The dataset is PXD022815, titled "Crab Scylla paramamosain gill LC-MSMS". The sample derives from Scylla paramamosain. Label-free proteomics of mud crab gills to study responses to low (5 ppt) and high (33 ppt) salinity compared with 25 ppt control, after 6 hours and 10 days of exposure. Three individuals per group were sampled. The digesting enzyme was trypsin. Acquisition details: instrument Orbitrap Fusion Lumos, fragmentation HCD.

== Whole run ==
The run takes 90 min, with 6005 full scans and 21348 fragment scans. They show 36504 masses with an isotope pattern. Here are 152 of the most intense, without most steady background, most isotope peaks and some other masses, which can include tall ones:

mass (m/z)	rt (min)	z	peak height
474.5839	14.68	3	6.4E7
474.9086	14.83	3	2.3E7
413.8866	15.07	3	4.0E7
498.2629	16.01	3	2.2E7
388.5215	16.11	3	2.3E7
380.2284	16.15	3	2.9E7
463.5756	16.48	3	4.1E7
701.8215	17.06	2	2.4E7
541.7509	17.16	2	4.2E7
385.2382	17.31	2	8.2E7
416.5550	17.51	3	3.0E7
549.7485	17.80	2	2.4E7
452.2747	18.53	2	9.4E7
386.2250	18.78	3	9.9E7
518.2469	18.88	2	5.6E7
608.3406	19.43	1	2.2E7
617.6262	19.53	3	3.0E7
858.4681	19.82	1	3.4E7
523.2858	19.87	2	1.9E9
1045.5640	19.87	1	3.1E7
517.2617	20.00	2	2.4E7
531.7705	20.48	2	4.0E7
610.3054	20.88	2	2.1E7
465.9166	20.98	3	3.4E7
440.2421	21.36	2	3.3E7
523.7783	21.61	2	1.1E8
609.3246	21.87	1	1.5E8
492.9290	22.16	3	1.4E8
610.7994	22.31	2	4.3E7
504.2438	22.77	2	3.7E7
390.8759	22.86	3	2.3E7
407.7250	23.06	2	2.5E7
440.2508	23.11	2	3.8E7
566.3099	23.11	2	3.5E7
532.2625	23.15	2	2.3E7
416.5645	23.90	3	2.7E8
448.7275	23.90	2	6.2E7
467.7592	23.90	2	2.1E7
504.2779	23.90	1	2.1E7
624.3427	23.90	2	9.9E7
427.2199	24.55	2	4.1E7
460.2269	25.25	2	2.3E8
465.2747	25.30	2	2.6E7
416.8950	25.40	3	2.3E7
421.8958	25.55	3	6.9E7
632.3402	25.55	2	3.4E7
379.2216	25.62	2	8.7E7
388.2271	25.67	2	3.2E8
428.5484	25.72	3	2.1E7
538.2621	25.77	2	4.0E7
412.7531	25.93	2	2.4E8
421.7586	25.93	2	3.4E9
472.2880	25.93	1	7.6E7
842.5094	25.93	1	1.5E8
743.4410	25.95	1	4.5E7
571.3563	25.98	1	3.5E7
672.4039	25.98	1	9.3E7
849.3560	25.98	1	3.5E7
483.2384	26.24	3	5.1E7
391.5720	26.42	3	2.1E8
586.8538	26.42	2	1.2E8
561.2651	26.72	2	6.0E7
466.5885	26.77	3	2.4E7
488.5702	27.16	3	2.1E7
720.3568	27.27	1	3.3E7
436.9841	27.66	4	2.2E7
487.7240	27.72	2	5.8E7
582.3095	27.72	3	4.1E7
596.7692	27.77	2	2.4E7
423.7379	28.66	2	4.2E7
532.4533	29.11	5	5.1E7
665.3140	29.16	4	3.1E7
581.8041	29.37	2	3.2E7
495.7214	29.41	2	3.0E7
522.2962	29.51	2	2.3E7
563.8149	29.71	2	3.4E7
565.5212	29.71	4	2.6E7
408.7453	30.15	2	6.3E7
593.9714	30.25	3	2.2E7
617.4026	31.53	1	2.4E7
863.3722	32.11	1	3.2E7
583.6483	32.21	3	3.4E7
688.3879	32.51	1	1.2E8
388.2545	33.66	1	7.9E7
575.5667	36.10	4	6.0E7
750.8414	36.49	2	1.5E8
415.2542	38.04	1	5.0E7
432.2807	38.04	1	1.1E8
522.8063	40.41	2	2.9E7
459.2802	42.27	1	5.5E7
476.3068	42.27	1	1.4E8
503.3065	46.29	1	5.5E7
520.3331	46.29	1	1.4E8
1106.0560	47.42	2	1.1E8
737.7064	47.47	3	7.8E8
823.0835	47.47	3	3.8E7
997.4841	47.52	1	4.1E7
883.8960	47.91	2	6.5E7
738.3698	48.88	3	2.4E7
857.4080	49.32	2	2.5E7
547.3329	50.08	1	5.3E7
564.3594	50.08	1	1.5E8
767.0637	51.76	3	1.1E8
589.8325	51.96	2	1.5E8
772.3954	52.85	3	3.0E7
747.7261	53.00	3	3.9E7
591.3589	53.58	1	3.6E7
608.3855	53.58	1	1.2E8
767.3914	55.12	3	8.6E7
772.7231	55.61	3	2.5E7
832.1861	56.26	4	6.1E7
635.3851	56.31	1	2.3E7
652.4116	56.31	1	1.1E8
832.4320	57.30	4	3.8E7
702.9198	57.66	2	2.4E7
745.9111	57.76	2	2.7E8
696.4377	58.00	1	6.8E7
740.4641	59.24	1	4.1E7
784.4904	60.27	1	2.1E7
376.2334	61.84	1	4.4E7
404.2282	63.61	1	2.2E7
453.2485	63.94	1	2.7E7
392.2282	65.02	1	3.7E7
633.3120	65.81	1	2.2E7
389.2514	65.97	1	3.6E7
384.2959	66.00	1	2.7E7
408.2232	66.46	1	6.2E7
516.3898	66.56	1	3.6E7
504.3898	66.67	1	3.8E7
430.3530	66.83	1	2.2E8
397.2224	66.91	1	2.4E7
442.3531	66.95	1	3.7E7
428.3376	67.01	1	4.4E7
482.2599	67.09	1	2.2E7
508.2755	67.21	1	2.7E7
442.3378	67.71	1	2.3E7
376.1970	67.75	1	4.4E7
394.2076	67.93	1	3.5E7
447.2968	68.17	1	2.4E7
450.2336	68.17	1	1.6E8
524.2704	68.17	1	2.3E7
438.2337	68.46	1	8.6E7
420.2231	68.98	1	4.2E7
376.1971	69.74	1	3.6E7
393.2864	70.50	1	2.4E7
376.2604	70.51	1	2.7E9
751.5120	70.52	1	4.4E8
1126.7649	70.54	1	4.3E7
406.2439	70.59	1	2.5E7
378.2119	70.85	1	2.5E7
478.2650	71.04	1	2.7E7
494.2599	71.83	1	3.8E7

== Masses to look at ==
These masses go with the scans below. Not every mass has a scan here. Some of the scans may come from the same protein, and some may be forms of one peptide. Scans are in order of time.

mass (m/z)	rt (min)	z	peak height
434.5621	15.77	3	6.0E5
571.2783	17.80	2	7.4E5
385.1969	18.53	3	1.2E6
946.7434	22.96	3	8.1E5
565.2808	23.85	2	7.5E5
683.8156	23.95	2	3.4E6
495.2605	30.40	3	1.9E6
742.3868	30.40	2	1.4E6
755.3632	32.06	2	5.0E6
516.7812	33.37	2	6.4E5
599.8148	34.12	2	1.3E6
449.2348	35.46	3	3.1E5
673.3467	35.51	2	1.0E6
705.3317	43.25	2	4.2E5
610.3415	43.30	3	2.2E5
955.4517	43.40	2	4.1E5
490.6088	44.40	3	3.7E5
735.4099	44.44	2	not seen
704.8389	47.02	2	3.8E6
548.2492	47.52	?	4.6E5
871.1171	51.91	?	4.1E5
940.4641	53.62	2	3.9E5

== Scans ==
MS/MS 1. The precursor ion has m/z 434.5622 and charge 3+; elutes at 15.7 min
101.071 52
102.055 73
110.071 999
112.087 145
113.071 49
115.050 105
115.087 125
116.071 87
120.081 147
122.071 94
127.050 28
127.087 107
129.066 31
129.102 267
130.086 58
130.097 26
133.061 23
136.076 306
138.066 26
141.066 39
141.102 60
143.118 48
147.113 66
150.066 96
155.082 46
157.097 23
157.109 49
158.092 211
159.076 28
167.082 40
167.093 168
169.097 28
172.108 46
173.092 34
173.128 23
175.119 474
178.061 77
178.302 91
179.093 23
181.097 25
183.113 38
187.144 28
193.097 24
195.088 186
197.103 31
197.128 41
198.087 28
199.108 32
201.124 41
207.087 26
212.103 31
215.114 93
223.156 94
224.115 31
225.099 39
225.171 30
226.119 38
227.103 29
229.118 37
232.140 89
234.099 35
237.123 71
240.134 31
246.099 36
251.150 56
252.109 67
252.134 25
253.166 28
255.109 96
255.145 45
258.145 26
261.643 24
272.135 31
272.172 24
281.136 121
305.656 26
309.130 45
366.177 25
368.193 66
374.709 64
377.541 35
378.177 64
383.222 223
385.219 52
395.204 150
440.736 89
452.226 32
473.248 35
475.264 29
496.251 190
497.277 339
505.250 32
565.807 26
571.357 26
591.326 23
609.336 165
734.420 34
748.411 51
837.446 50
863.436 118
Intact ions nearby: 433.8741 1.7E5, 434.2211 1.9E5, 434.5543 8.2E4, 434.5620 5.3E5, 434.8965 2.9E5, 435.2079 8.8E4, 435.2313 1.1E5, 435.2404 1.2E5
Ions assigned:
175.119: y1
232.140: y2
395.204: y3
496.251: y4
609.336: y5
383.222: y6^2
440.736: y7^2
497.277: y8^2
565.807: y9^2
377.541: y9^3
115.050: b2
309.130: b4
157.109: y1-H2O
158.092: y1-NH3
215.114: y2-NH3
378.177: y3-NH3
591.326: y5-H2O
748.411: y6-NH3
374.709: y6-NH3^2
863.436: y7-NH3
281.136: a4
167.093: int(GH-CO)
195.088: int(GH)
201.124: int(LD-CO)
223.156: int(HL-CO)
229.118: int(LD)
251.150: int(HL)
252.109: int(GGH)
272.135: int(DR)
366.177: int(HLD)
385.219: int(LDR)
110.071: imm(H)
112.087: imm(R-NH3)
136.076: imm(Y)
Proposed peptide: GGGHLDRLTYGR
ID confidence: confident, 99%
From: Hemocytin (O3P69_017069, A0AAW0TU39)

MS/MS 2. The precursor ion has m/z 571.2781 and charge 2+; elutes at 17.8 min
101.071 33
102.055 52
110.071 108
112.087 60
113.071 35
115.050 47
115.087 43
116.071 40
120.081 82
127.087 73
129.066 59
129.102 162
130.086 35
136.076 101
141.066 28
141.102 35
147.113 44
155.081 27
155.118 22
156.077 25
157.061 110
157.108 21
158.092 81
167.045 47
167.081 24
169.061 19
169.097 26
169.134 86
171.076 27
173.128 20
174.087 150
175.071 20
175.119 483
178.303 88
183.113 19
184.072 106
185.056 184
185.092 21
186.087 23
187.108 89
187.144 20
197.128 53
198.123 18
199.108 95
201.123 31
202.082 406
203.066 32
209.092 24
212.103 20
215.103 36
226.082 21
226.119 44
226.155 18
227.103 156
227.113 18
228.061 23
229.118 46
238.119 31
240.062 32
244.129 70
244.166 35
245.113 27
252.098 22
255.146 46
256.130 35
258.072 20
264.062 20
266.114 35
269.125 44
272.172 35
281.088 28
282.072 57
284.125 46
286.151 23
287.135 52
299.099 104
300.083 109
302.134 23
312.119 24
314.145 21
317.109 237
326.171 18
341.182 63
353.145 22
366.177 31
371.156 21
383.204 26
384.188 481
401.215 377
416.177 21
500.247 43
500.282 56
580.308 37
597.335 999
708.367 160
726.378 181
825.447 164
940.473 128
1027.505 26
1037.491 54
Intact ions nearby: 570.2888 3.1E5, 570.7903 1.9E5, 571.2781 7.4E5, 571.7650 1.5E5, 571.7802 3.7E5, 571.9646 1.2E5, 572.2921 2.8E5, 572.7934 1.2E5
Ions assigned:
175.119: y1
401.215: y3
500.282: y4
597.335: y5
726.378: y6
825.447: y7
940.473: y8
1027.505: y9
202.082: b2
317.109: b3
416.177: b4
157.108: y1-H2O
158.092: y1-NH3
286.151: y2-H2O
287.135: y2-NH3
383.204: y3-H2O
384.188: y3-NH3
580.308: y5-NH3
708.367: y6-H2O
184.072: b2-H2O
185.056: b2-NH3
299.099: b3-H2O
300.083: b3-NH3
174.087: a2
169.134: int(PV-CO)
175.071: int(SD-CO)
187.108: int(DV-CO)
197.128: int(PV)
199.108: int(EP-CO)
201.123: int(VE-CO)
203.066: int(SD)
209.092: int(EP-H2O)
215.103: int(DV)
227.103: int(EP)
229.118: int(VE)
284.125: int(SDV-H2O)
302.134: int(SDV)
326.171: int(VEP)
102.055: imm(E)
112.087: imm(R-NH3)
Proposed peptide: NSDVEPVPER
ID confidence: confident, 99%
From: Hemocytin (O3P69_017069, A0AAW0TU39)

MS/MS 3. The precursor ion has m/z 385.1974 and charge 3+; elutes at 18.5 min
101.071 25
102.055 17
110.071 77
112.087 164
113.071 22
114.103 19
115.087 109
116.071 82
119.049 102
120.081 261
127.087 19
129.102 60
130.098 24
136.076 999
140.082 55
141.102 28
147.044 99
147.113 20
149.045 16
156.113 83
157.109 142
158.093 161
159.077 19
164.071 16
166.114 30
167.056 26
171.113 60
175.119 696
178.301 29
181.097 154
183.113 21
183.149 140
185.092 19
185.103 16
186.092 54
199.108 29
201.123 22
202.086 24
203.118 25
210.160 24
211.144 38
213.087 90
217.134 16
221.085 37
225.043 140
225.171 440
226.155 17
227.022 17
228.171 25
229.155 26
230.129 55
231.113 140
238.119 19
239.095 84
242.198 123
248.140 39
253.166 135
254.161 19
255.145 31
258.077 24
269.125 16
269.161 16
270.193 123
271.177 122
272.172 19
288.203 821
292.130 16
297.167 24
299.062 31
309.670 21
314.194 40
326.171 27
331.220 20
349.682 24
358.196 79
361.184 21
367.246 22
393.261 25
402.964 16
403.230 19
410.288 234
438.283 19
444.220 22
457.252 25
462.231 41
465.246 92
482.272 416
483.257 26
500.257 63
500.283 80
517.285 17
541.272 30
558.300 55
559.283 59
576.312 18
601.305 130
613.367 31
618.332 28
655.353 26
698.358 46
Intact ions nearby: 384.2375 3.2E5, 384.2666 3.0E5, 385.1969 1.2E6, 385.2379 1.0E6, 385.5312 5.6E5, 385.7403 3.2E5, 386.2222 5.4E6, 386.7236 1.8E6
Ions assigned:
175.119: y1
331.220: y2
166.114: y2^2
517.285: y4
618.332: y5
309.670: y5^2
358.196: y6^2
292.130: b2
157.109: y1-H2O
158.093: y1-NH3
314.194: y2-NH3
500.257: y4-NH3
601.305: y5-NH3
698.358: y6-NH3
349.682: y6-NH3^2
444.220: int(TGER)
541.272: int(PTGER)
101.071: imm(Q)
102.055: imm(E)
112.087: imm(R-NH3)
120.081: imm(F)
136.076: imm(Y)
Proposed peptide: YQFPTGERR
ID confidence: confident, 99%
From: Hemocytin (O3P69_017069, A0AAW0TU39)

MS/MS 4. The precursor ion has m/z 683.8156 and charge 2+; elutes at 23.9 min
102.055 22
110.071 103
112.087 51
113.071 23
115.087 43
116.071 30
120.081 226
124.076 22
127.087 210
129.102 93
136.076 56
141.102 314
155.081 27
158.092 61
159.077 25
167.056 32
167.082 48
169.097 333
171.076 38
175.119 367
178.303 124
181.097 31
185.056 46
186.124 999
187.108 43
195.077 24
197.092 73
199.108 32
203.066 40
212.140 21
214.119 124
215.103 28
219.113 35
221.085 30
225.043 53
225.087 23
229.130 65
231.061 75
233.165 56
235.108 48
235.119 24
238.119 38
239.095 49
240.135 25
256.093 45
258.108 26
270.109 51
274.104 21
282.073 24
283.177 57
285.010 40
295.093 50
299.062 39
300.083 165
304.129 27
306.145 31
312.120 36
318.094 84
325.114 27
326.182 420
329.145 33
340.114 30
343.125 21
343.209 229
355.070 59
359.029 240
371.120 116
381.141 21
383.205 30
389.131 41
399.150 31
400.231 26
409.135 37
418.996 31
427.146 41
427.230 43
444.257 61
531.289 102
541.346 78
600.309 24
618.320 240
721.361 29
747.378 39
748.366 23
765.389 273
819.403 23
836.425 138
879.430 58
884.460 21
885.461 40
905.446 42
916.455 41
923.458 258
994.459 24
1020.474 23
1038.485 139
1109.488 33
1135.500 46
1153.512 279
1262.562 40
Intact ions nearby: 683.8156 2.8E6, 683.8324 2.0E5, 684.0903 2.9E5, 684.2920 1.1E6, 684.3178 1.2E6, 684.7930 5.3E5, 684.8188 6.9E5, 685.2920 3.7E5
Ions assigned:
175.119: y1
343.209: y3
444.257: y4
531.289: y5
618.320: y6
765.389: y7
836.425: y8
923.458: y9
1038.485: y10
1153.512: y11
214.119: b2
329.145: b3
158.092: y1-NH3
229.130: y2-NH3
326.182: y3-NH3
427.230: y4-NH3
600.309: y6-H2O
747.378: y7-H2O
748.366: y7-NH3
819.403: y8-NH3
905.446: y9-H2O
1020.474: y10-H2O
1135.500: y11-H2O
197.092: b2-NH3
312.120: b3-NH3
427.146: b4-NH3
186.124: a2
141.102: int(PA-CO)
159.077: int(SA)
169.097: int(PA)
181.097: int(TP-H2O)
185.056: int(DS-H2O)
187.108: int(VD-CO)
199.108: int(TP)
203.066: int(DS)
215.103: int(VD)
219.113: int(AF)
231.061: int(DD)
235.108: int(FS)
256.093: int(DSA-H2O)
274.104: int(DSA)
300.083: int(DDS-H2O)
306.145: int(SAF)
318.094: int(DDS)
389.131: int(DDSA)
112.087: imm(R-NH3)
120.081: imm(F)
Proposed peptide: NVDDSAFSSTPAR
ID confidence: confident, 99%
From: Hemocytin (O3P69_017069, A0AAW0TU39)

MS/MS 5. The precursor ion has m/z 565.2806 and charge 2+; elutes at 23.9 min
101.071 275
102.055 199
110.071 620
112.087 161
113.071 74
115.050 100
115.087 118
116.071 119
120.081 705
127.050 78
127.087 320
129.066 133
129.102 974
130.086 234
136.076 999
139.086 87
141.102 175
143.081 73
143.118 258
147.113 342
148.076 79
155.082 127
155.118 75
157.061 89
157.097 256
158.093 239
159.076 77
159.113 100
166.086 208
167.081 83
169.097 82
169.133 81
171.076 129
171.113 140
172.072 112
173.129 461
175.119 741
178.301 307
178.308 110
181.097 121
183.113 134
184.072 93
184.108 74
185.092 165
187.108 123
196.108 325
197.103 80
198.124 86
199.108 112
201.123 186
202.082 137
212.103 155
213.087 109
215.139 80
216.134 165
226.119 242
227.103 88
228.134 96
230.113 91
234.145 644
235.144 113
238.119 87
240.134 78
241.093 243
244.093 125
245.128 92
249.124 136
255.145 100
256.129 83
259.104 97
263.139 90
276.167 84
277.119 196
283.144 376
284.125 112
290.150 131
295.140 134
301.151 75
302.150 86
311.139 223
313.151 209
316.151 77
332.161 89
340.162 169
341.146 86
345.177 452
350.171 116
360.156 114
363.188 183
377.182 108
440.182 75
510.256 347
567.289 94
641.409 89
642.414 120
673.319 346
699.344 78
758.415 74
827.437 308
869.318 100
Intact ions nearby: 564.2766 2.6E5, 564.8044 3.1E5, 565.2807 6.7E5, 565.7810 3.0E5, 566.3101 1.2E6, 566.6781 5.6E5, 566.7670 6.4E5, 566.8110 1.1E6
Ions assigned:
147.113: y1
234.145: y2
363.188: y3
510.256: y4
673.319: y5
157.097: b2
130.086: y1-NH3
216.134: y2-H2O
345.177: y3-H2O
139.086: b2-H2O
340.162: b4-H2O
341.146: b4-NH3
129.102: a2
241.093: int(GNS-H2O)
259.104: int(GNS)
301.151: int(NSV)
332.161: int(SVY-H2O)
350.171: int(SVY)
440.182: int(YFE)
102.055: imm(E)
120.081: imm(F)
136.076: imm(Y)
Proposed peptide: VGNSVYFESK
ID confidence: confident, 99%
From: Hemocytin (O3P69_017069, A0AAW0TU39)

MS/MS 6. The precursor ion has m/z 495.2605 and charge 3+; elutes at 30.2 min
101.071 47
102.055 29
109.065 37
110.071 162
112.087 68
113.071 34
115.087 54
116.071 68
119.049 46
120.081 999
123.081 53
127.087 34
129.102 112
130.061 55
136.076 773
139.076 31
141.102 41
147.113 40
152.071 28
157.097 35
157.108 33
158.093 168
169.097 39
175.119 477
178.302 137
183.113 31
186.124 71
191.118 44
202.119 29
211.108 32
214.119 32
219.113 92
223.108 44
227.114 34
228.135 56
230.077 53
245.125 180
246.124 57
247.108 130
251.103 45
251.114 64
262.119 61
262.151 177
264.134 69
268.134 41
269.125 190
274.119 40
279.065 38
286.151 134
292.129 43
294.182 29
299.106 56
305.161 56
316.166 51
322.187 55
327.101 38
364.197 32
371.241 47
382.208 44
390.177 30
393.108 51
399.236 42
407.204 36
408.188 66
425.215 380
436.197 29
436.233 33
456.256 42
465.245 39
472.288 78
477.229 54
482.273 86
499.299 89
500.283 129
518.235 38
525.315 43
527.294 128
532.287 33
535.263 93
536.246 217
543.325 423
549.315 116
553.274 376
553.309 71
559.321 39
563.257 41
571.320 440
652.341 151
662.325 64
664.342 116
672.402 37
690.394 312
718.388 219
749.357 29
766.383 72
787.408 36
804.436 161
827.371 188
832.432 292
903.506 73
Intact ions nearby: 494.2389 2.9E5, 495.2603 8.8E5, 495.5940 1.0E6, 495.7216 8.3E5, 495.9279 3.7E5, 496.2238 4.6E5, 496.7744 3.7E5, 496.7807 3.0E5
Ions assigned:
175.119: y1
262.151: y2
425.215: y3
553.274: y4
652.341: y5
766.383: y6
286.151: b2
399.236: b3
500.283: b4
571.320: b5
718.388: b6
832.432: b7
157.108: y1-H2O
158.093: y1-NH3
245.125: y2-NH3
407.204: y3-H2O
408.188: y3-NH3
535.263: y4-H2O
536.246: y4-NH3
268.134: y4-H2O^2
749.357: y6-NH3
269.125: b2-NH3
382.208: b3-NH3
191.118: b3-H2O^2
482.273: b4-H2O
553.309: b5-H2O
102.055: a1
371.241: a3
472.288: a4
543.325: a5
690.394: a6
804.436: a7
186.124: int(NV-CO)
214.119: int(NV)
219.113: int(AF)
223.108: int(YS-CO)
228.135: int(VQ)
251.103: int(YS)
262.119: int(FN)
264.134: int(QY-CO)
292.129: int(QY)
101.071: imm(Q)
112.087: imm(R-NH3)
120.081: imm(F)
136.076: imm(Y)
Proposed peptide: ERITAFNVQYSR
ID confidence: confident, 99%
From: Hemocytin (O3P69_017069, A0AAW0TU39)

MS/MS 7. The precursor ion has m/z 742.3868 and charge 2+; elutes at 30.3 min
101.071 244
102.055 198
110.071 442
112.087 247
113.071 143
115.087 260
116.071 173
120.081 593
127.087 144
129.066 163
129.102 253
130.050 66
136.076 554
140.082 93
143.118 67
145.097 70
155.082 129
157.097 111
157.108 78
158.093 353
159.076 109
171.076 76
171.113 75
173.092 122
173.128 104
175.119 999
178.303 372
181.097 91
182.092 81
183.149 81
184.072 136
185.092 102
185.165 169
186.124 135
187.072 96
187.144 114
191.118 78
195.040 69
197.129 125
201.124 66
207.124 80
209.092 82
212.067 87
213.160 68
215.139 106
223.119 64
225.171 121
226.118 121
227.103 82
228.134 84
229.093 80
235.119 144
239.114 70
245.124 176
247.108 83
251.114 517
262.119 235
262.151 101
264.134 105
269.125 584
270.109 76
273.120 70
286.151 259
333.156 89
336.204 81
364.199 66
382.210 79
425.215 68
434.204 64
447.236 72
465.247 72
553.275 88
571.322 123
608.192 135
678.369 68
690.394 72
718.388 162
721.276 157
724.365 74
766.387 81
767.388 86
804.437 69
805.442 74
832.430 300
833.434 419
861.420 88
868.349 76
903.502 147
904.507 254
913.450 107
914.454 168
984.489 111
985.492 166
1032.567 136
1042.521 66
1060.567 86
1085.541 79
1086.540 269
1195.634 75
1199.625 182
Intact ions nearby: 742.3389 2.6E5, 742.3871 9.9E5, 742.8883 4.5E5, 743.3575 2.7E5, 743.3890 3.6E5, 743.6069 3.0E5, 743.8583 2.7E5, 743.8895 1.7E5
Same neutral mass as scan 6, at another charge and at about the same time. Shared peaks include scan 6's b5, b6, b7, y1, y2, y3, y4 and y6.
Ions assigned:
175.119: y1
262.151: y2
425.215: y3
553.275: y4
766.387: y6
913.450: y7
984.489: y8
1085.541: y9
286.151: b2
571.322: b5
718.388: b6
832.430: b7
157.108: y1-H2O
158.093: y1-NH3
245.124: y2-NH3
269.125: b2-NH3
382.210: b3-NH3
102.055: a1
690.394: a6
804.437: a7
333.156: int(AFN)
434.204: int(TAFN)
101.071: imm(Q)
112.087: imm(R-NH3)
120.081: imm(F)
136.076: imm(Y)
Proposed peptide: ERITAFNVQYSR
ID confidence: confident, 99%
From: Hemocytin (O3P69_017069, A0AAW0TU39)

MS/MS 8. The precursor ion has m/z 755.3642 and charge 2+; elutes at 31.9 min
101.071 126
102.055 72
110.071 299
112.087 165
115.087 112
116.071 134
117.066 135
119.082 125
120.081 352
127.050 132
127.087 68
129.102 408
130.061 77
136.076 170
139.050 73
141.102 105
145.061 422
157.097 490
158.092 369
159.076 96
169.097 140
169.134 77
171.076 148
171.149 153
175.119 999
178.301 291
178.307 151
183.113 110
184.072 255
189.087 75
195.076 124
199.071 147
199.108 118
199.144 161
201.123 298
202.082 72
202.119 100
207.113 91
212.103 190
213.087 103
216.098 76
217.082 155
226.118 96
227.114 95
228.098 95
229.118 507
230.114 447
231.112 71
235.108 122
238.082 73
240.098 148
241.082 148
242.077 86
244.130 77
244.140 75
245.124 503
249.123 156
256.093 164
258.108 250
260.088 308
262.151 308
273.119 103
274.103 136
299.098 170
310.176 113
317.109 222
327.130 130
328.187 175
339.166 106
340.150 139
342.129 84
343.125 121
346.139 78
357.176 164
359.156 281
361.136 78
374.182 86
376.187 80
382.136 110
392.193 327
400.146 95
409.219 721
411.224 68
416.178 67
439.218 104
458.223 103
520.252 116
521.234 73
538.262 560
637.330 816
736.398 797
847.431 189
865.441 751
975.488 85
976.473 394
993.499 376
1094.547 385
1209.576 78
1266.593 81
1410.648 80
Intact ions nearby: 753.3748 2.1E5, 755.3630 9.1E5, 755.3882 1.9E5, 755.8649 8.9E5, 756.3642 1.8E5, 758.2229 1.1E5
Ions assigned:
175.119: y1
262.151: y2
409.219: y3
538.262: y4
637.330: y5
736.398: y6
865.441: y7
993.499: y8
1094.547: y9
1209.576: y10
1266.593: y11
1410.648: y13
157.097: b2
244.130: b3
416.178: b5
158.092: y1-NH3
244.140: y2-H2O
245.124: y2-NH3
392.193: y3-NH3
520.252: y4-H2O
521.234: y4-NH3
847.431: y7-H2O
975.488: y8-H2O
976.473: y8-NH3
226.118: b3-H2O
129.102: a2
117.066: int(GS-CO)
127.050: int(GS-H2O)
145.061: int(GS)
171.149: int(VV-CO)
184.072: int(GSG-H2O)
189.087: int(DT-CO)
199.071: int(DT-H2O)
199.144: int(VV)
201.123: int(EV-CO)
202.082: int(GSG)
202.119: int(TQ-CO)
207.113: int(FS-CO)
212.103: int(TQ-H2O)
217.082: int(DT)
229.118: int(EV)
230.114: int(TQ)
235.108: int(FS)
240.098: int(QE-H2O)
242.077: int(SGD-H2O)
256.093: int(GDT-H2O)
258.108: int(QE)
260.088: int(SGD)
274.103: int(GDT)
310.176: int(EVV-H2O)
317.109: int(GSGD)
328.187: int(EVV)
339.166: int(QEV-H2O)
357.176: int(QEV)
359.156: int(TQE)
361.136: int(SGDT)
376.187: int(VEF)
458.223: int(TQEV)
101.071: imm(Q)
102.055: imm(E)
112.087: imm(R-NH3)
120.081: imm(F)
Proposed peptide: VGSGDTQEVVEFSR
ID confidence: confident, 99%
From: Hemocytin (O3P69_017069, A0AAW0TU39)

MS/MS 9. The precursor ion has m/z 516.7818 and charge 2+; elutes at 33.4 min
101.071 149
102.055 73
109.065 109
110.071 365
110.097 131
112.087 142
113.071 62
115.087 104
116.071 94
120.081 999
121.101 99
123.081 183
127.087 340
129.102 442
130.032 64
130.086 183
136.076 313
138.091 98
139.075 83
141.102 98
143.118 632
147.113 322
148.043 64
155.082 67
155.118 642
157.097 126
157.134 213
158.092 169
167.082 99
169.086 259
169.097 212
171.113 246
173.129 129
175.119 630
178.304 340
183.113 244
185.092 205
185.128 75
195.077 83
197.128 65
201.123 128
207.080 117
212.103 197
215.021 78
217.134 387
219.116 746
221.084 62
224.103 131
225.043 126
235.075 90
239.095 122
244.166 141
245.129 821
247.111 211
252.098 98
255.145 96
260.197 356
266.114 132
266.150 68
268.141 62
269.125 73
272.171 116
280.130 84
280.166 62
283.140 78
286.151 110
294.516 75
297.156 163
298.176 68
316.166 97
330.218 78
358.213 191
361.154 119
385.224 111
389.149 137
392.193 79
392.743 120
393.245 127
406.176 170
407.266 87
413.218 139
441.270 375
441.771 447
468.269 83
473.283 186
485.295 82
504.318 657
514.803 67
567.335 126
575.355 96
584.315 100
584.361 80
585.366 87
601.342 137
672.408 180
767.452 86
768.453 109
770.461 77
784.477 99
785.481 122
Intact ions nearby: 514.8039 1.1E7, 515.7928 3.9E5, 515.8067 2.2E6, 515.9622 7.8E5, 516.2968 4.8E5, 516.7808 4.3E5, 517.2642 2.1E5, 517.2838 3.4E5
Ions assigned:
147.113: y1
260.197: y2
407.266: y3
504.318: y4
575.355: y5
672.408: y6
247.111: b2
361.154: b3
129.102: y1-H2O
130.086: y1-NH3
183.113: b2-CH4SO
297.156: b3-CH4SO
219.116: a2
266.150: int(PAP)
283.140: int(NPA)
316.166: int(APF)
358.213: int(PFI)
413.218: int(PAPF)
120.081: imm(F)
Proposed peptide: M[+15.9949]VNPAPFIK
ID confidence: confident, 99%
From: Hemocytin (O3P69_017069, A0AAW0TU39)

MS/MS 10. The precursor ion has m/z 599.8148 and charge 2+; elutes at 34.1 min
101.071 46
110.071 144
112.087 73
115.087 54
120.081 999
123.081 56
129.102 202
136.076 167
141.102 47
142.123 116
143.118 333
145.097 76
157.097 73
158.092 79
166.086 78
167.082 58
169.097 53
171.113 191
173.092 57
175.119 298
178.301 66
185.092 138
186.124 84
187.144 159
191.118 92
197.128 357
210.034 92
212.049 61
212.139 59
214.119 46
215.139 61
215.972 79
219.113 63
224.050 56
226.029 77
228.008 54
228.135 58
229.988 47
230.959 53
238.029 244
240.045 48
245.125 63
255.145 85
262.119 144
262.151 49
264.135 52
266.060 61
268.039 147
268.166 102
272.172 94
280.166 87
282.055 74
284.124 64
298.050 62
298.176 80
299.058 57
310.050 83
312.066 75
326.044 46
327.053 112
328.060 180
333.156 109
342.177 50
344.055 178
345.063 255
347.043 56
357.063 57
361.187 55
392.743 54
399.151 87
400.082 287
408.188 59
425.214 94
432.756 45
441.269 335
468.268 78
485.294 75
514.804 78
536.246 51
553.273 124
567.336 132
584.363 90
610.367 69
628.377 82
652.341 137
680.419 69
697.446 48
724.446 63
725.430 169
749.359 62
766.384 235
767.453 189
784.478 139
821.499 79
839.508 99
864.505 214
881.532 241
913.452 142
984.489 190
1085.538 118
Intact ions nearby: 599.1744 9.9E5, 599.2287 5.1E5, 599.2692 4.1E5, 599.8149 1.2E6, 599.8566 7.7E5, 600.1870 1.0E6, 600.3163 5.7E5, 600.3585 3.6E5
Relative to scan 7, this peptide measures about 285.14 Da lighter. The peaks in common include scan 7's y1, y2, y3, y4, y6, y7, y8 and y9.
Ions assigned:
175.119: y1
262.151: y2
425.214: y3
553.273: y4
652.341: y5
766.384: y6
913.452: y7
984.489: y8
1085.538: y9
215.139: b2
158.092: y1-NH3
245.125: y2-NH3
408.188: y3-NH3
536.246: y4-NH3
749.359: y6-NH3
197.128: b2-H2O
268.166: b3-H2O
187.144: a2
333.156: int(AFN)
342.177: int(NVQ)
361.187: int(FNV)
101.071: imm(Q)
112.087: imm(R-NH3)
120.081: imm(F)
136.076: imm(Y)
Proposed peptide: ITAFNVQYSR
ID confidence: confident, 99%
From: Hemocytin (O3P69_017069, A0AAW0TU39)

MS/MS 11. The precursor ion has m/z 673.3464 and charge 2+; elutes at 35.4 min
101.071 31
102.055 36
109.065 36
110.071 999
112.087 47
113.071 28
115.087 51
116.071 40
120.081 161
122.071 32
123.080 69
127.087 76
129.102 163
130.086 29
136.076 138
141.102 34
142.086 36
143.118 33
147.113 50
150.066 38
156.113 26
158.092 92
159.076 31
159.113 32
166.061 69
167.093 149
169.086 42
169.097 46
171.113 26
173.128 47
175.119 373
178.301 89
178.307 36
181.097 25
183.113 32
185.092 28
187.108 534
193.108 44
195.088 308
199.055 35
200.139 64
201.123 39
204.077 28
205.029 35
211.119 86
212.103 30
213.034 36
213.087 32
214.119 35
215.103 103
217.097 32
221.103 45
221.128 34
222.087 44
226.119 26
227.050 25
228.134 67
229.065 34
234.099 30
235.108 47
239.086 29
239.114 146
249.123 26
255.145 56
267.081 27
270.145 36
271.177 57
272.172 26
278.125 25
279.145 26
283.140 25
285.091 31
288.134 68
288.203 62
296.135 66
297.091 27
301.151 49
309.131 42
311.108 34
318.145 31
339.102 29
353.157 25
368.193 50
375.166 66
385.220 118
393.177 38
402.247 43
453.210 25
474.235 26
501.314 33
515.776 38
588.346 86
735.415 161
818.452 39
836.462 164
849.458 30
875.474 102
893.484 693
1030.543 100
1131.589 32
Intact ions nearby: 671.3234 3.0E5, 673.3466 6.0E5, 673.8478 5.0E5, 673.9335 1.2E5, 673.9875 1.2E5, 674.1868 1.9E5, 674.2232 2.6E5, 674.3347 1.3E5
Ions assigned:
175.119: y1
288.203: y2
402.247: y3
501.314: y4
588.346: y5
735.415: y6
836.462: y7
893.484: y8
1030.543: y9
515.776: y9^2
1131.589: y10
215.103: b2
453.210: b4
158.092: y1-NH3
271.177: y2-NH3
385.220: y3-NH3
818.452: y7-H2O
875.474: y8-H2O
187.108: a2
159.076: int(GT)
167.093: int(HG-CO)
173.128: int(VT-CO)
183.113: int(VT-H2O)
195.088: int(HG)
200.139: int(NL-CO)
201.123: int(VT)
211.119: int(TH-CO)
214.119: int(VN)
217.097: int(FS-H2O)
221.103: int(TH-H2O)
221.128: int(TF-CO)
228.134: int(NL)
235.108: int(FS)
239.114: int(TH)
249.123: int(TF)
278.125: int(THG-H2O)
283.140: int(SVN-H2O)
296.135: int(THG)
301.151: int(SVN)
393.177: int(GTFS)
110.071: imm(H)
112.087: imm(R-NH3)
120.081: imm(F)
Proposed peptide: DVTHGTFSVNLR
ID confidence: confident, 99%
From: Hemocytin (O3P69_017069, A0AAW0TU39)

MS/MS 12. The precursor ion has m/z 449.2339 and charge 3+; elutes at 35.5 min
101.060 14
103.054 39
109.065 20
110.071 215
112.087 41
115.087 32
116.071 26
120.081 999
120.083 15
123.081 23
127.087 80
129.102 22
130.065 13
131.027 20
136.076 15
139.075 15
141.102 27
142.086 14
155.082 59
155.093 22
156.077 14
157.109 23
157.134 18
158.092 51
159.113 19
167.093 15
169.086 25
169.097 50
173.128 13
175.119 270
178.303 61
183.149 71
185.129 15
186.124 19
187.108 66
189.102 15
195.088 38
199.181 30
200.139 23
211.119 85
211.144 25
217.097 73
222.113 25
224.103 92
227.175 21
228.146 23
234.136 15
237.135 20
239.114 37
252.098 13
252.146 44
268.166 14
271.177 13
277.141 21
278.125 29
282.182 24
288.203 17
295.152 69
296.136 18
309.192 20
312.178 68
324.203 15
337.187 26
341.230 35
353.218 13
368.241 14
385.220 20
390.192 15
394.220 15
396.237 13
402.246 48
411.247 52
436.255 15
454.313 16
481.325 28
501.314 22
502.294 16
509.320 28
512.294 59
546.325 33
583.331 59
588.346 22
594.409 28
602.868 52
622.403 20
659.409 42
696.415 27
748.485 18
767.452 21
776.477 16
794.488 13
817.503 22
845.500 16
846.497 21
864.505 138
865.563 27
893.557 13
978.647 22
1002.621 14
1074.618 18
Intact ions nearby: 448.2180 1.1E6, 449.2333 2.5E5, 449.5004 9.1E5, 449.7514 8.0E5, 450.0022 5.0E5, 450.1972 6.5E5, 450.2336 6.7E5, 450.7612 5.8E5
The same neutral mass as scan 11, at another charge and at about the same time. Recurring here: scan 11's y1, y2, y3, y4 and y5.
Ions assigned:
175.119: y1
288.203: y2
402.246: y3
501.314: y4
588.346: y5
157.109: y1-H2O
158.092: y1-NH3
271.177: y2-NH3
385.220: y3-NH3
187.108: a2
278.125: int(THG-H2O)
296.136: int(THG)
110.071: imm(H)
112.087: imm(R-NH3)
120.081: imm(F)
Proposed peptide: DVTHGTFSVNLR
ID confidence: probable, 90%
From: Hemocytin (O3P69_017069, A0AAW0TU39)

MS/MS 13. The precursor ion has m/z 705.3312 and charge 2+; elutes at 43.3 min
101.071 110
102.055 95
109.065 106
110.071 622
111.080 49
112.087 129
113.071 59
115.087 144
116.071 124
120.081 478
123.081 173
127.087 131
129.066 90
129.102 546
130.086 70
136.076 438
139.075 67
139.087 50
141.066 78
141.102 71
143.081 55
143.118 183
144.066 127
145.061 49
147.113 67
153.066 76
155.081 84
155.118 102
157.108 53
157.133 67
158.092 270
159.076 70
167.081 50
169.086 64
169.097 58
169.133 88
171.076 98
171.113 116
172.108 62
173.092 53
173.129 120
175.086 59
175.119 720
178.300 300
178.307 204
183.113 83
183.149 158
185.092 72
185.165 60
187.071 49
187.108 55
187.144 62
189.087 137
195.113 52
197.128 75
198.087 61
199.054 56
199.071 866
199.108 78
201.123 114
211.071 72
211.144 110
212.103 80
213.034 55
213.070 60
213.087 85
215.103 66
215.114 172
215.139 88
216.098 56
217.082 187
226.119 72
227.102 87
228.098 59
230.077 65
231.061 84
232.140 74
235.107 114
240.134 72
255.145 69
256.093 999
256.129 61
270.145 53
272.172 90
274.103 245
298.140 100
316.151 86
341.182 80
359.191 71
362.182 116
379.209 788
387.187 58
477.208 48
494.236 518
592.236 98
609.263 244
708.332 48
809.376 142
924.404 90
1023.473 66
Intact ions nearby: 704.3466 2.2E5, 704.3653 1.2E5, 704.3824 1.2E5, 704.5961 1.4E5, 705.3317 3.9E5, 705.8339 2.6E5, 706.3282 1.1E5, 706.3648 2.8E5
Ions assigned:
175.119: y1
232.140: y2
379.209: y3
494.236: y4
609.263: y5
708.332: y6
809.376: y7
924.404: y8
1023.473: y9
217.082: b2
274.103: b3
387.187: b4
157.108: y1-H2O
158.092: y1-NH3
215.114: y2-NH3
362.182: y3-NH3
477.208: y4-NH3
592.236: y5-NH3
199.071: b2-H2O
256.093: b3-H2O
189.087: a2
359.191: a4
141.066: int(TG-H2O)
143.118: int(GL-CO)
159.076: int(TG)
171.113: int(GL)
173.129: int(TV-CO)
183.113: int(TV-H2O)
187.108: int(VD-CO)
201.123: int(TV)
215.103: int(VD)
231.061: int(N[+0.9840]D)
298.140: int(VDT-H2O)
316.151: int(VDT)
112.087: imm(R-NH3)
120.081: imm(F)
Proposed peptide: DTGLVDTVN[+0.9840]DFGR
ID confidence: confident, 99%
From: Hemocytin (O3P69_017069, A0AAW0TU39)

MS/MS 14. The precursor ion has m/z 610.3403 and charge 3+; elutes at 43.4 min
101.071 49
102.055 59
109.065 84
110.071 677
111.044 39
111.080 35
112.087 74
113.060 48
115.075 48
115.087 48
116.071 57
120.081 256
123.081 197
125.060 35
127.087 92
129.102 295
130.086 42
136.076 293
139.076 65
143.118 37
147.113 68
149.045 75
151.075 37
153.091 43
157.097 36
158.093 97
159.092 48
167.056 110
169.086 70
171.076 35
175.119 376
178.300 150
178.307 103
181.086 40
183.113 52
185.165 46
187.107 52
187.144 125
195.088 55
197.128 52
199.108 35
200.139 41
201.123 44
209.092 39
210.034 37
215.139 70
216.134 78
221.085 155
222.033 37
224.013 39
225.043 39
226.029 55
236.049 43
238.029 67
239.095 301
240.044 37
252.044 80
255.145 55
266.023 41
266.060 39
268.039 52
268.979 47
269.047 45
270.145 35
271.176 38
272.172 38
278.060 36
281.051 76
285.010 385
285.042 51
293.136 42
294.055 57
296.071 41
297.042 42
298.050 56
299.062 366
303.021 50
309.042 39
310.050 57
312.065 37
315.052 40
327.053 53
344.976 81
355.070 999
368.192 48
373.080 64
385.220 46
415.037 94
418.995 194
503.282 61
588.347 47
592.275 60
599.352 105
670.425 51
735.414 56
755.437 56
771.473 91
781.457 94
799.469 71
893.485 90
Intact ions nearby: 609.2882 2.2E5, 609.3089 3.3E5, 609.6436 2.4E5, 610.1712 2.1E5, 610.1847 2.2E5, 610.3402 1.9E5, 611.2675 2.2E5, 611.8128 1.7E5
Against scan 11, the neutral mass is about 483.32 Da heavier. Shared peaks include that scan's y1, y5, y6 and y8.
Ions assigned:
175.119: y1
588.347: y5
735.414: y6
893.485: y8
215.139: b2
599.352: b5
799.469: b7
158.093: y1-NH3
271.176: y2-NH3
385.220: y3-NH3
197.128: b2-H2O
781.457: b7-H2O
187.144: a2
771.473: a7
110.071: imm(H)
112.087: imm(R-NH3)
120.081: imm(F)
Proposed peptide: TLLRDVTHGTFSVNLR
ID confidence: probable, 90%
From: Hemocytin (O3P69_017069, A0AAW0TU39)

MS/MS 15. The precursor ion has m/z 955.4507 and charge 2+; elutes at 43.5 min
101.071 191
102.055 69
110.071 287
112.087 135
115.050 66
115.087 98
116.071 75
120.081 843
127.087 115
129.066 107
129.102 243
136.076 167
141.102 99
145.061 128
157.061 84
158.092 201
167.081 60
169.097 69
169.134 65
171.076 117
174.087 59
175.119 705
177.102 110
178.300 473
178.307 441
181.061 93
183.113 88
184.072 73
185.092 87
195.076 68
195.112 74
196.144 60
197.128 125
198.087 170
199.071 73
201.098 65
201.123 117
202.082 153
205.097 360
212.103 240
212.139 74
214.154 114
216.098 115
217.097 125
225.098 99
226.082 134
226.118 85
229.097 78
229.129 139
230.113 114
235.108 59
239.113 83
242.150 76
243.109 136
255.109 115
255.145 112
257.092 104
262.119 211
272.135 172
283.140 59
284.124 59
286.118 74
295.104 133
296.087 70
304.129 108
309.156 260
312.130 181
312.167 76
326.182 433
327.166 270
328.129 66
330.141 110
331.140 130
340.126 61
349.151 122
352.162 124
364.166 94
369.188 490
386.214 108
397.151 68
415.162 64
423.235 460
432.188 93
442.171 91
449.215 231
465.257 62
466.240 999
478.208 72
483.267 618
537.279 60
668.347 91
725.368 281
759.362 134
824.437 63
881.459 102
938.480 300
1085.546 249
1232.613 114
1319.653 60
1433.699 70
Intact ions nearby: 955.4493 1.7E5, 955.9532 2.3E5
Ions assigned:
175.119: y1
386.214: y3
483.267: y4
668.347: y7
725.368: y8
824.437: y9
881.459: y10
938.480: y11
1085.546: y12
1232.613: y13
1319.653: y14
1433.699: y15
205.097: b2
262.119: b3
349.151: b4
158.092: y1-NH3
272.135: y2-NH3
369.188: y3-NH3
465.257: y4-H2O
466.240: y4-NH3
537.279: y5-NH3
331.140: b4-H2O
177.102: a2
184.072: int(GGS-H2O)
202.082: int(GGS)
226.118: int(GAP)
243.109: int(GGGA)
283.140: int(GGAP)
309.156: int(PPN)
312.130: int(SQN-H2O)
330.141: int(SQN)
101.071: imm(Q)
112.087: imm(R-NH3)
120.081: imm(F)
Proposed peptide: FGGSQNSFFGGVGGGAPPNR
ID confidence: confident, 99%
From: Hemocytin (O3P69_017069, A0AAW0TU39)

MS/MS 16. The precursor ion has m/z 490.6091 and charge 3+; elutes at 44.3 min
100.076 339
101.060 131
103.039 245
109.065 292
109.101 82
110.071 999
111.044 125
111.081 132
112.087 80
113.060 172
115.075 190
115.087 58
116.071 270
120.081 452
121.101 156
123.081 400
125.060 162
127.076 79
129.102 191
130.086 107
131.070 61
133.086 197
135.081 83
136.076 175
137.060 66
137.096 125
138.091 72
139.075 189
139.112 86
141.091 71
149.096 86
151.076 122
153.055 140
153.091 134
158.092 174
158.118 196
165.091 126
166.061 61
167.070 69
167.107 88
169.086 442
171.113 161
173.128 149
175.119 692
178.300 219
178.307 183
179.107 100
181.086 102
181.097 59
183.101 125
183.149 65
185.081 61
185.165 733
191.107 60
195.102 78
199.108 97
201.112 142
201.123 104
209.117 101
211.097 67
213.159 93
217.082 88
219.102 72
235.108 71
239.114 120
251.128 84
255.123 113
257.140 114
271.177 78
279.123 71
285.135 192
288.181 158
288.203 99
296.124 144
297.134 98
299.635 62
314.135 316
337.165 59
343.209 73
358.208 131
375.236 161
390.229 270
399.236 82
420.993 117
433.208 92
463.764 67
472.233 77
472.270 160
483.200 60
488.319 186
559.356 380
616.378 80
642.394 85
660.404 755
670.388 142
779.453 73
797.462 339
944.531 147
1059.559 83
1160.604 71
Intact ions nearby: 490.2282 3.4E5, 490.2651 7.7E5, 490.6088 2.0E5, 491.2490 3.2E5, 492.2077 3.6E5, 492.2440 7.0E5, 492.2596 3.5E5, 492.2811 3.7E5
Ions assigned:
175.119: y1
288.203: y2
375.236: y3
488.319: y4
559.356: y5
660.404: y6
797.462: y7
399.236: y7^2
944.531: y8
1059.559: y9
1160.604: y10
213.159: b2
158.092: y1-NH3
271.177: y2-NH3
358.208: y3-NH3
642.394: y6-H2O
779.453: y7-H2O
390.229: y7-H2O^2
463.764: y8-H2O^2
185.165: a2
296.124: int(PTD-H2O)
314.135: int(PTD)
110.071: imm(H)
112.087: imm(R-NH3)
120.081: imm(F)
Proposed peptide: IVPTDFHTAISLR
ID confidence: confident, 99%
From: Hemocytin (O3P69_017069, A0AAW0TU39)

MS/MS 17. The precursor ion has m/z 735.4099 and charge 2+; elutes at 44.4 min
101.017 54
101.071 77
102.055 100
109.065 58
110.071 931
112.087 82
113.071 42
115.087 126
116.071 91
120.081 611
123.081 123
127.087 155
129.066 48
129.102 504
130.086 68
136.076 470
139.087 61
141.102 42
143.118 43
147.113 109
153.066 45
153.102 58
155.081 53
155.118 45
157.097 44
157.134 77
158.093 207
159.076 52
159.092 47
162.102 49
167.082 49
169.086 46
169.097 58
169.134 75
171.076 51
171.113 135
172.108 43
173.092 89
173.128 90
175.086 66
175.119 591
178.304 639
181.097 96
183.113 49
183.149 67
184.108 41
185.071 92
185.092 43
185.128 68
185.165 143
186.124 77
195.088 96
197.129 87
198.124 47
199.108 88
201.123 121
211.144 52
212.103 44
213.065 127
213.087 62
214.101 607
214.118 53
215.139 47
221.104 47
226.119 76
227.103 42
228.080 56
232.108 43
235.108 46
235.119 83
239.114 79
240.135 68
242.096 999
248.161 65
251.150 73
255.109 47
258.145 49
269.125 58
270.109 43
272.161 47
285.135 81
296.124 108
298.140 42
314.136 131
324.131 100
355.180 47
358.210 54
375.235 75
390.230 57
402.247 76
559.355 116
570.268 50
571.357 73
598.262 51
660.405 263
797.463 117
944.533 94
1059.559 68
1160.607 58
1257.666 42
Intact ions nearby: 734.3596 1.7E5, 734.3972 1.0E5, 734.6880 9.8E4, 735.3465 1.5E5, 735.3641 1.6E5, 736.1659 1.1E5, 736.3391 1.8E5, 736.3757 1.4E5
Same neutral mass as scan 16, at another charge and at about the same time. Recurring here: scan 16's y1, y3, y5, y6, y7, y8, y9 and y10.
Ions assigned:
175.119: y1
375.235: y3
559.355: y5
660.405: y6
797.463: y7
944.533: y8
1059.559: y9
1160.607: y10
1257.666: y11
158.093: y1-NH3
358.210: y3-NH3
390.230: y7-H2O^2
185.165: a2
272.161: int(AIS)
296.124: int(PTD-H2O)
314.136: int(PTD)
598.262: int(PTDFH)
110.071: imm(H)
112.087: imm(R-NH3)
120.081: imm(F)
Proposed peptide: IVPTDFHTAISLR
ID confidence: confident, 99%
From: Hemocytin (O3P69_017069, A0AAW0TU39)

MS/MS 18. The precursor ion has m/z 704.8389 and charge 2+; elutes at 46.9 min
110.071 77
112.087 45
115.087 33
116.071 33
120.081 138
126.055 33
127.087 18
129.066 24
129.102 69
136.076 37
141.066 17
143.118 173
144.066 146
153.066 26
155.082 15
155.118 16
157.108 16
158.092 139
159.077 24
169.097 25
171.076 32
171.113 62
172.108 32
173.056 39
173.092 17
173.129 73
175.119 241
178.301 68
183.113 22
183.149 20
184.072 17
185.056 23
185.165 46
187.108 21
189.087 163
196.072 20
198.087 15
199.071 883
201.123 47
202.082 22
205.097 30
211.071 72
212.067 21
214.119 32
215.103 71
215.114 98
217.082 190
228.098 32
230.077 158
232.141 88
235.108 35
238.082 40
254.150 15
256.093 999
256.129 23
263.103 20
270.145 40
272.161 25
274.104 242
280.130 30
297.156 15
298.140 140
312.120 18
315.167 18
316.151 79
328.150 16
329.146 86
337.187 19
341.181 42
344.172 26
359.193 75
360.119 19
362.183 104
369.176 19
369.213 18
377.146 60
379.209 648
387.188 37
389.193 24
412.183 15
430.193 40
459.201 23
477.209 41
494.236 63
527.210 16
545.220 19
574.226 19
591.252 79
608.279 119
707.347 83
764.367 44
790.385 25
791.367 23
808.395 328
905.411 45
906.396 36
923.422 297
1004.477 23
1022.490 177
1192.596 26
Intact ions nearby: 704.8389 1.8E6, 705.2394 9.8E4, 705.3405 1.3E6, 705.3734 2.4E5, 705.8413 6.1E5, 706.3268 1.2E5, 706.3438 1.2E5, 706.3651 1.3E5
Against scan 13, the neutral mass is about 0.98 Da lighter. Recurring here: that scan's b2, b3, b4, y1, y2, y3 and y4. Moved by the same mass: that scan's y5 to 608.279, y6 to 707.347, y7 to 808.395, y8 to 923.422, y9 to 1022.490.
Ions assigned:
175.119: y1
232.141: y2
379.209: y3
494.236: y4
608.279: y5
707.347: y6
808.395: y7
923.422: y8
1022.490: y9
1192.596: y11
217.082: b2
274.104: b3
387.188: b4
157.108: y1-H2O
158.092: y1-NH3
215.114: y2-NH3
362.183: y3-NH3
477.209: y4-NH3
591.252: y5-NH3
790.385: y7-H2O
791.367: y7-NH3
905.411: y8-H2O
906.396: y8-NH3
1004.477: y9-H2O
199.071: b2-H2O
256.093: b3-H2O
369.176: b4-H2O
189.087: a2
359.193: a4
141.066: int(TG-H2O)
143.118: int(GL-CO)
159.077: int(TG)
171.113: int(GL)
173.129: int(TV-CO)
183.113: int(TV-H2O)
187.108: int(VD-CO)
201.123: int(TV)
202.082: int(ND-CO)
205.097: int(FG)
214.119: int(VN)
215.103: int(VD)
230.077: int(ND)
235.108: int(DF-CO)
254.150: int(TGL-H2O)
263.103: int(DF)
272.161: int(TGL)
297.156: int(TVN-H2O)
298.140: int(VDT-H2O)
315.167: int(TVN)
316.151: int(VDT)
329.146: int(VND)
377.146: int(NDF)
430.193: int(DTVN)
112.087: imm(R-NH3)
120.081: imm(F)
Proposed peptide: DTGLVDTVNDFGR
ID confidence: confident, 99%
From: Hemocytin (O3P69_017069, A0AAW0TU39)

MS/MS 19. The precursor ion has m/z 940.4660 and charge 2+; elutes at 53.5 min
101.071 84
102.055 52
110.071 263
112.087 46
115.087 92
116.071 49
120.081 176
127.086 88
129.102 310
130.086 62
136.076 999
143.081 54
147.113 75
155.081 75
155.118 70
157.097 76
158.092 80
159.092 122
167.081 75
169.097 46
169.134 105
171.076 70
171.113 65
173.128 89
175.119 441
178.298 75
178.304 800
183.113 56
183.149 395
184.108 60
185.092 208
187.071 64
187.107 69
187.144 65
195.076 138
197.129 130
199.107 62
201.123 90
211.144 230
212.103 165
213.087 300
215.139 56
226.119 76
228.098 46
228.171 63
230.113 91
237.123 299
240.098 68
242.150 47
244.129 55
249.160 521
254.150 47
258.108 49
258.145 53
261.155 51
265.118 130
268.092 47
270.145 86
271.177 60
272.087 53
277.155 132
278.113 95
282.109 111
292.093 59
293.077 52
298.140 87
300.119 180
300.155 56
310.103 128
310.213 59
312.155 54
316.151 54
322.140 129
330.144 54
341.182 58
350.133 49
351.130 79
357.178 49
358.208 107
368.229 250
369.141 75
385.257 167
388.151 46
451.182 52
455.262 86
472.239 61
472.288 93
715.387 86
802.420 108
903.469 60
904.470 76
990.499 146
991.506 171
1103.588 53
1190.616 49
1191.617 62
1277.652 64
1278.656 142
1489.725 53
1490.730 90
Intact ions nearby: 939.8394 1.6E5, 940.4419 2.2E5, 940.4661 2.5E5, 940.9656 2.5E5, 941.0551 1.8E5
Ions assigned:
175.119: y1
385.257: y3
472.288: y4
715.387: y6
802.420: y7
903.469: y8
990.499: y9
1103.588: y10
1190.616: y11
1277.652: y12
1489.725: y14
277.155: b2
158.092: y1-NH3
271.177: y2-NH3
368.229: y3-NH3
455.262: y4-NH3
249.160: a2
282.109: int(PDS-H2O)
300.119: int(PDS)
112.087: imm(R-NH3)
136.076: imm(Y)
159.092: imm(W)
991.506: y9 13C
1191.617: y11 13C
1490.730: y14 13C
Proposed peptide: LYNPDSSLSTSGWSPLR
ID confidence: confident, 99%
From: Hemocytin (O3P69_017069, A0AAW0TU39)

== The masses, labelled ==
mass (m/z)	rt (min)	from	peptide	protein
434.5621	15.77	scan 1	GGGHLDRLTYGR	Hemocytin (A0AAW0TU39)
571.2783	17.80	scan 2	NSDVEPVPER	Hemocytin (A0AAW0TU39)
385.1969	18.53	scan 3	YQFPTGERR	Hemocytin (A0AAW0TU39)
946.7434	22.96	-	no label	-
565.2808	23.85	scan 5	VGNSVYFESK	Hemocytin (A0AAW0TU39)
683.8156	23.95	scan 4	NVDDSAFSSTPAR	Hemocytin (A0AAW0TU39)
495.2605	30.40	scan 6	ERITAFNVQYSR	Hemocytin (A0AAW0TU39)
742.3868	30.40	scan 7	ERITAFNVQYSR	Hemocytin (A0AAW0TU39)
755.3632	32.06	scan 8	VGSGDTQEVVEFSR	Hemocytin (A0AAW0TU39)
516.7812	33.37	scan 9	M[+15.9949]VNPAPFIK	Hemocytin (A0AAW0TU39)
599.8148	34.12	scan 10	ITAFNVQYSR	Hemocytin (A0AAW0TU39)
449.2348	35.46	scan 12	DVTHGTFSVNLR	Hemocytin (A0AAW0TU39)
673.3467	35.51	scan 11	DVTHGTFSVNLR	Hemocytin (A0AAW0TU39)
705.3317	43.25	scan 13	DTGLVDTVN[+0.9840]DFGR	Hemocytin (A0AAW0TU39)
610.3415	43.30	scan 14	TLLRDVTHGTFSVNLR	Hemocytin (A0AAW0TU39)
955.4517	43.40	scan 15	FGGSQNSFFGGVGGGAPPNR	Hemocytin (A0AAW0TU39)
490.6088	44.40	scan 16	IVPTDFHTAISLR	Hemocytin (A0AAW0TU39)
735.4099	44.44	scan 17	IVPTDFHTAISLR	Hemocytin (A0AAW0TU39)
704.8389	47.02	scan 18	DTGLVDTVNDFGR	Hemocytin (A0AAW0TU39)
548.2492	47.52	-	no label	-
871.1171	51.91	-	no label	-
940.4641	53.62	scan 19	LYNPDSSLSTSGWSPLR	Hemocytin (A0AAW0TU39)

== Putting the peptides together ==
- Scans 1, 2, 3, 4, 5, 6, 7, 8, 9, 10, 11, 12, 13, 14, 15, 16, 17, 18 and 19: 15 peptides of Hemocytin (O3P69_017069, A0AAW0TU39). These scans cover residues 253-272, 456-464, 735-750, 1609-1622, 1975-1984, 2314-2326, 2611-2622, 3312-3324, 3335-3351, 3381-3392, 4133-4142, 4238-4246 and 4521-4533 of its 5471 residues.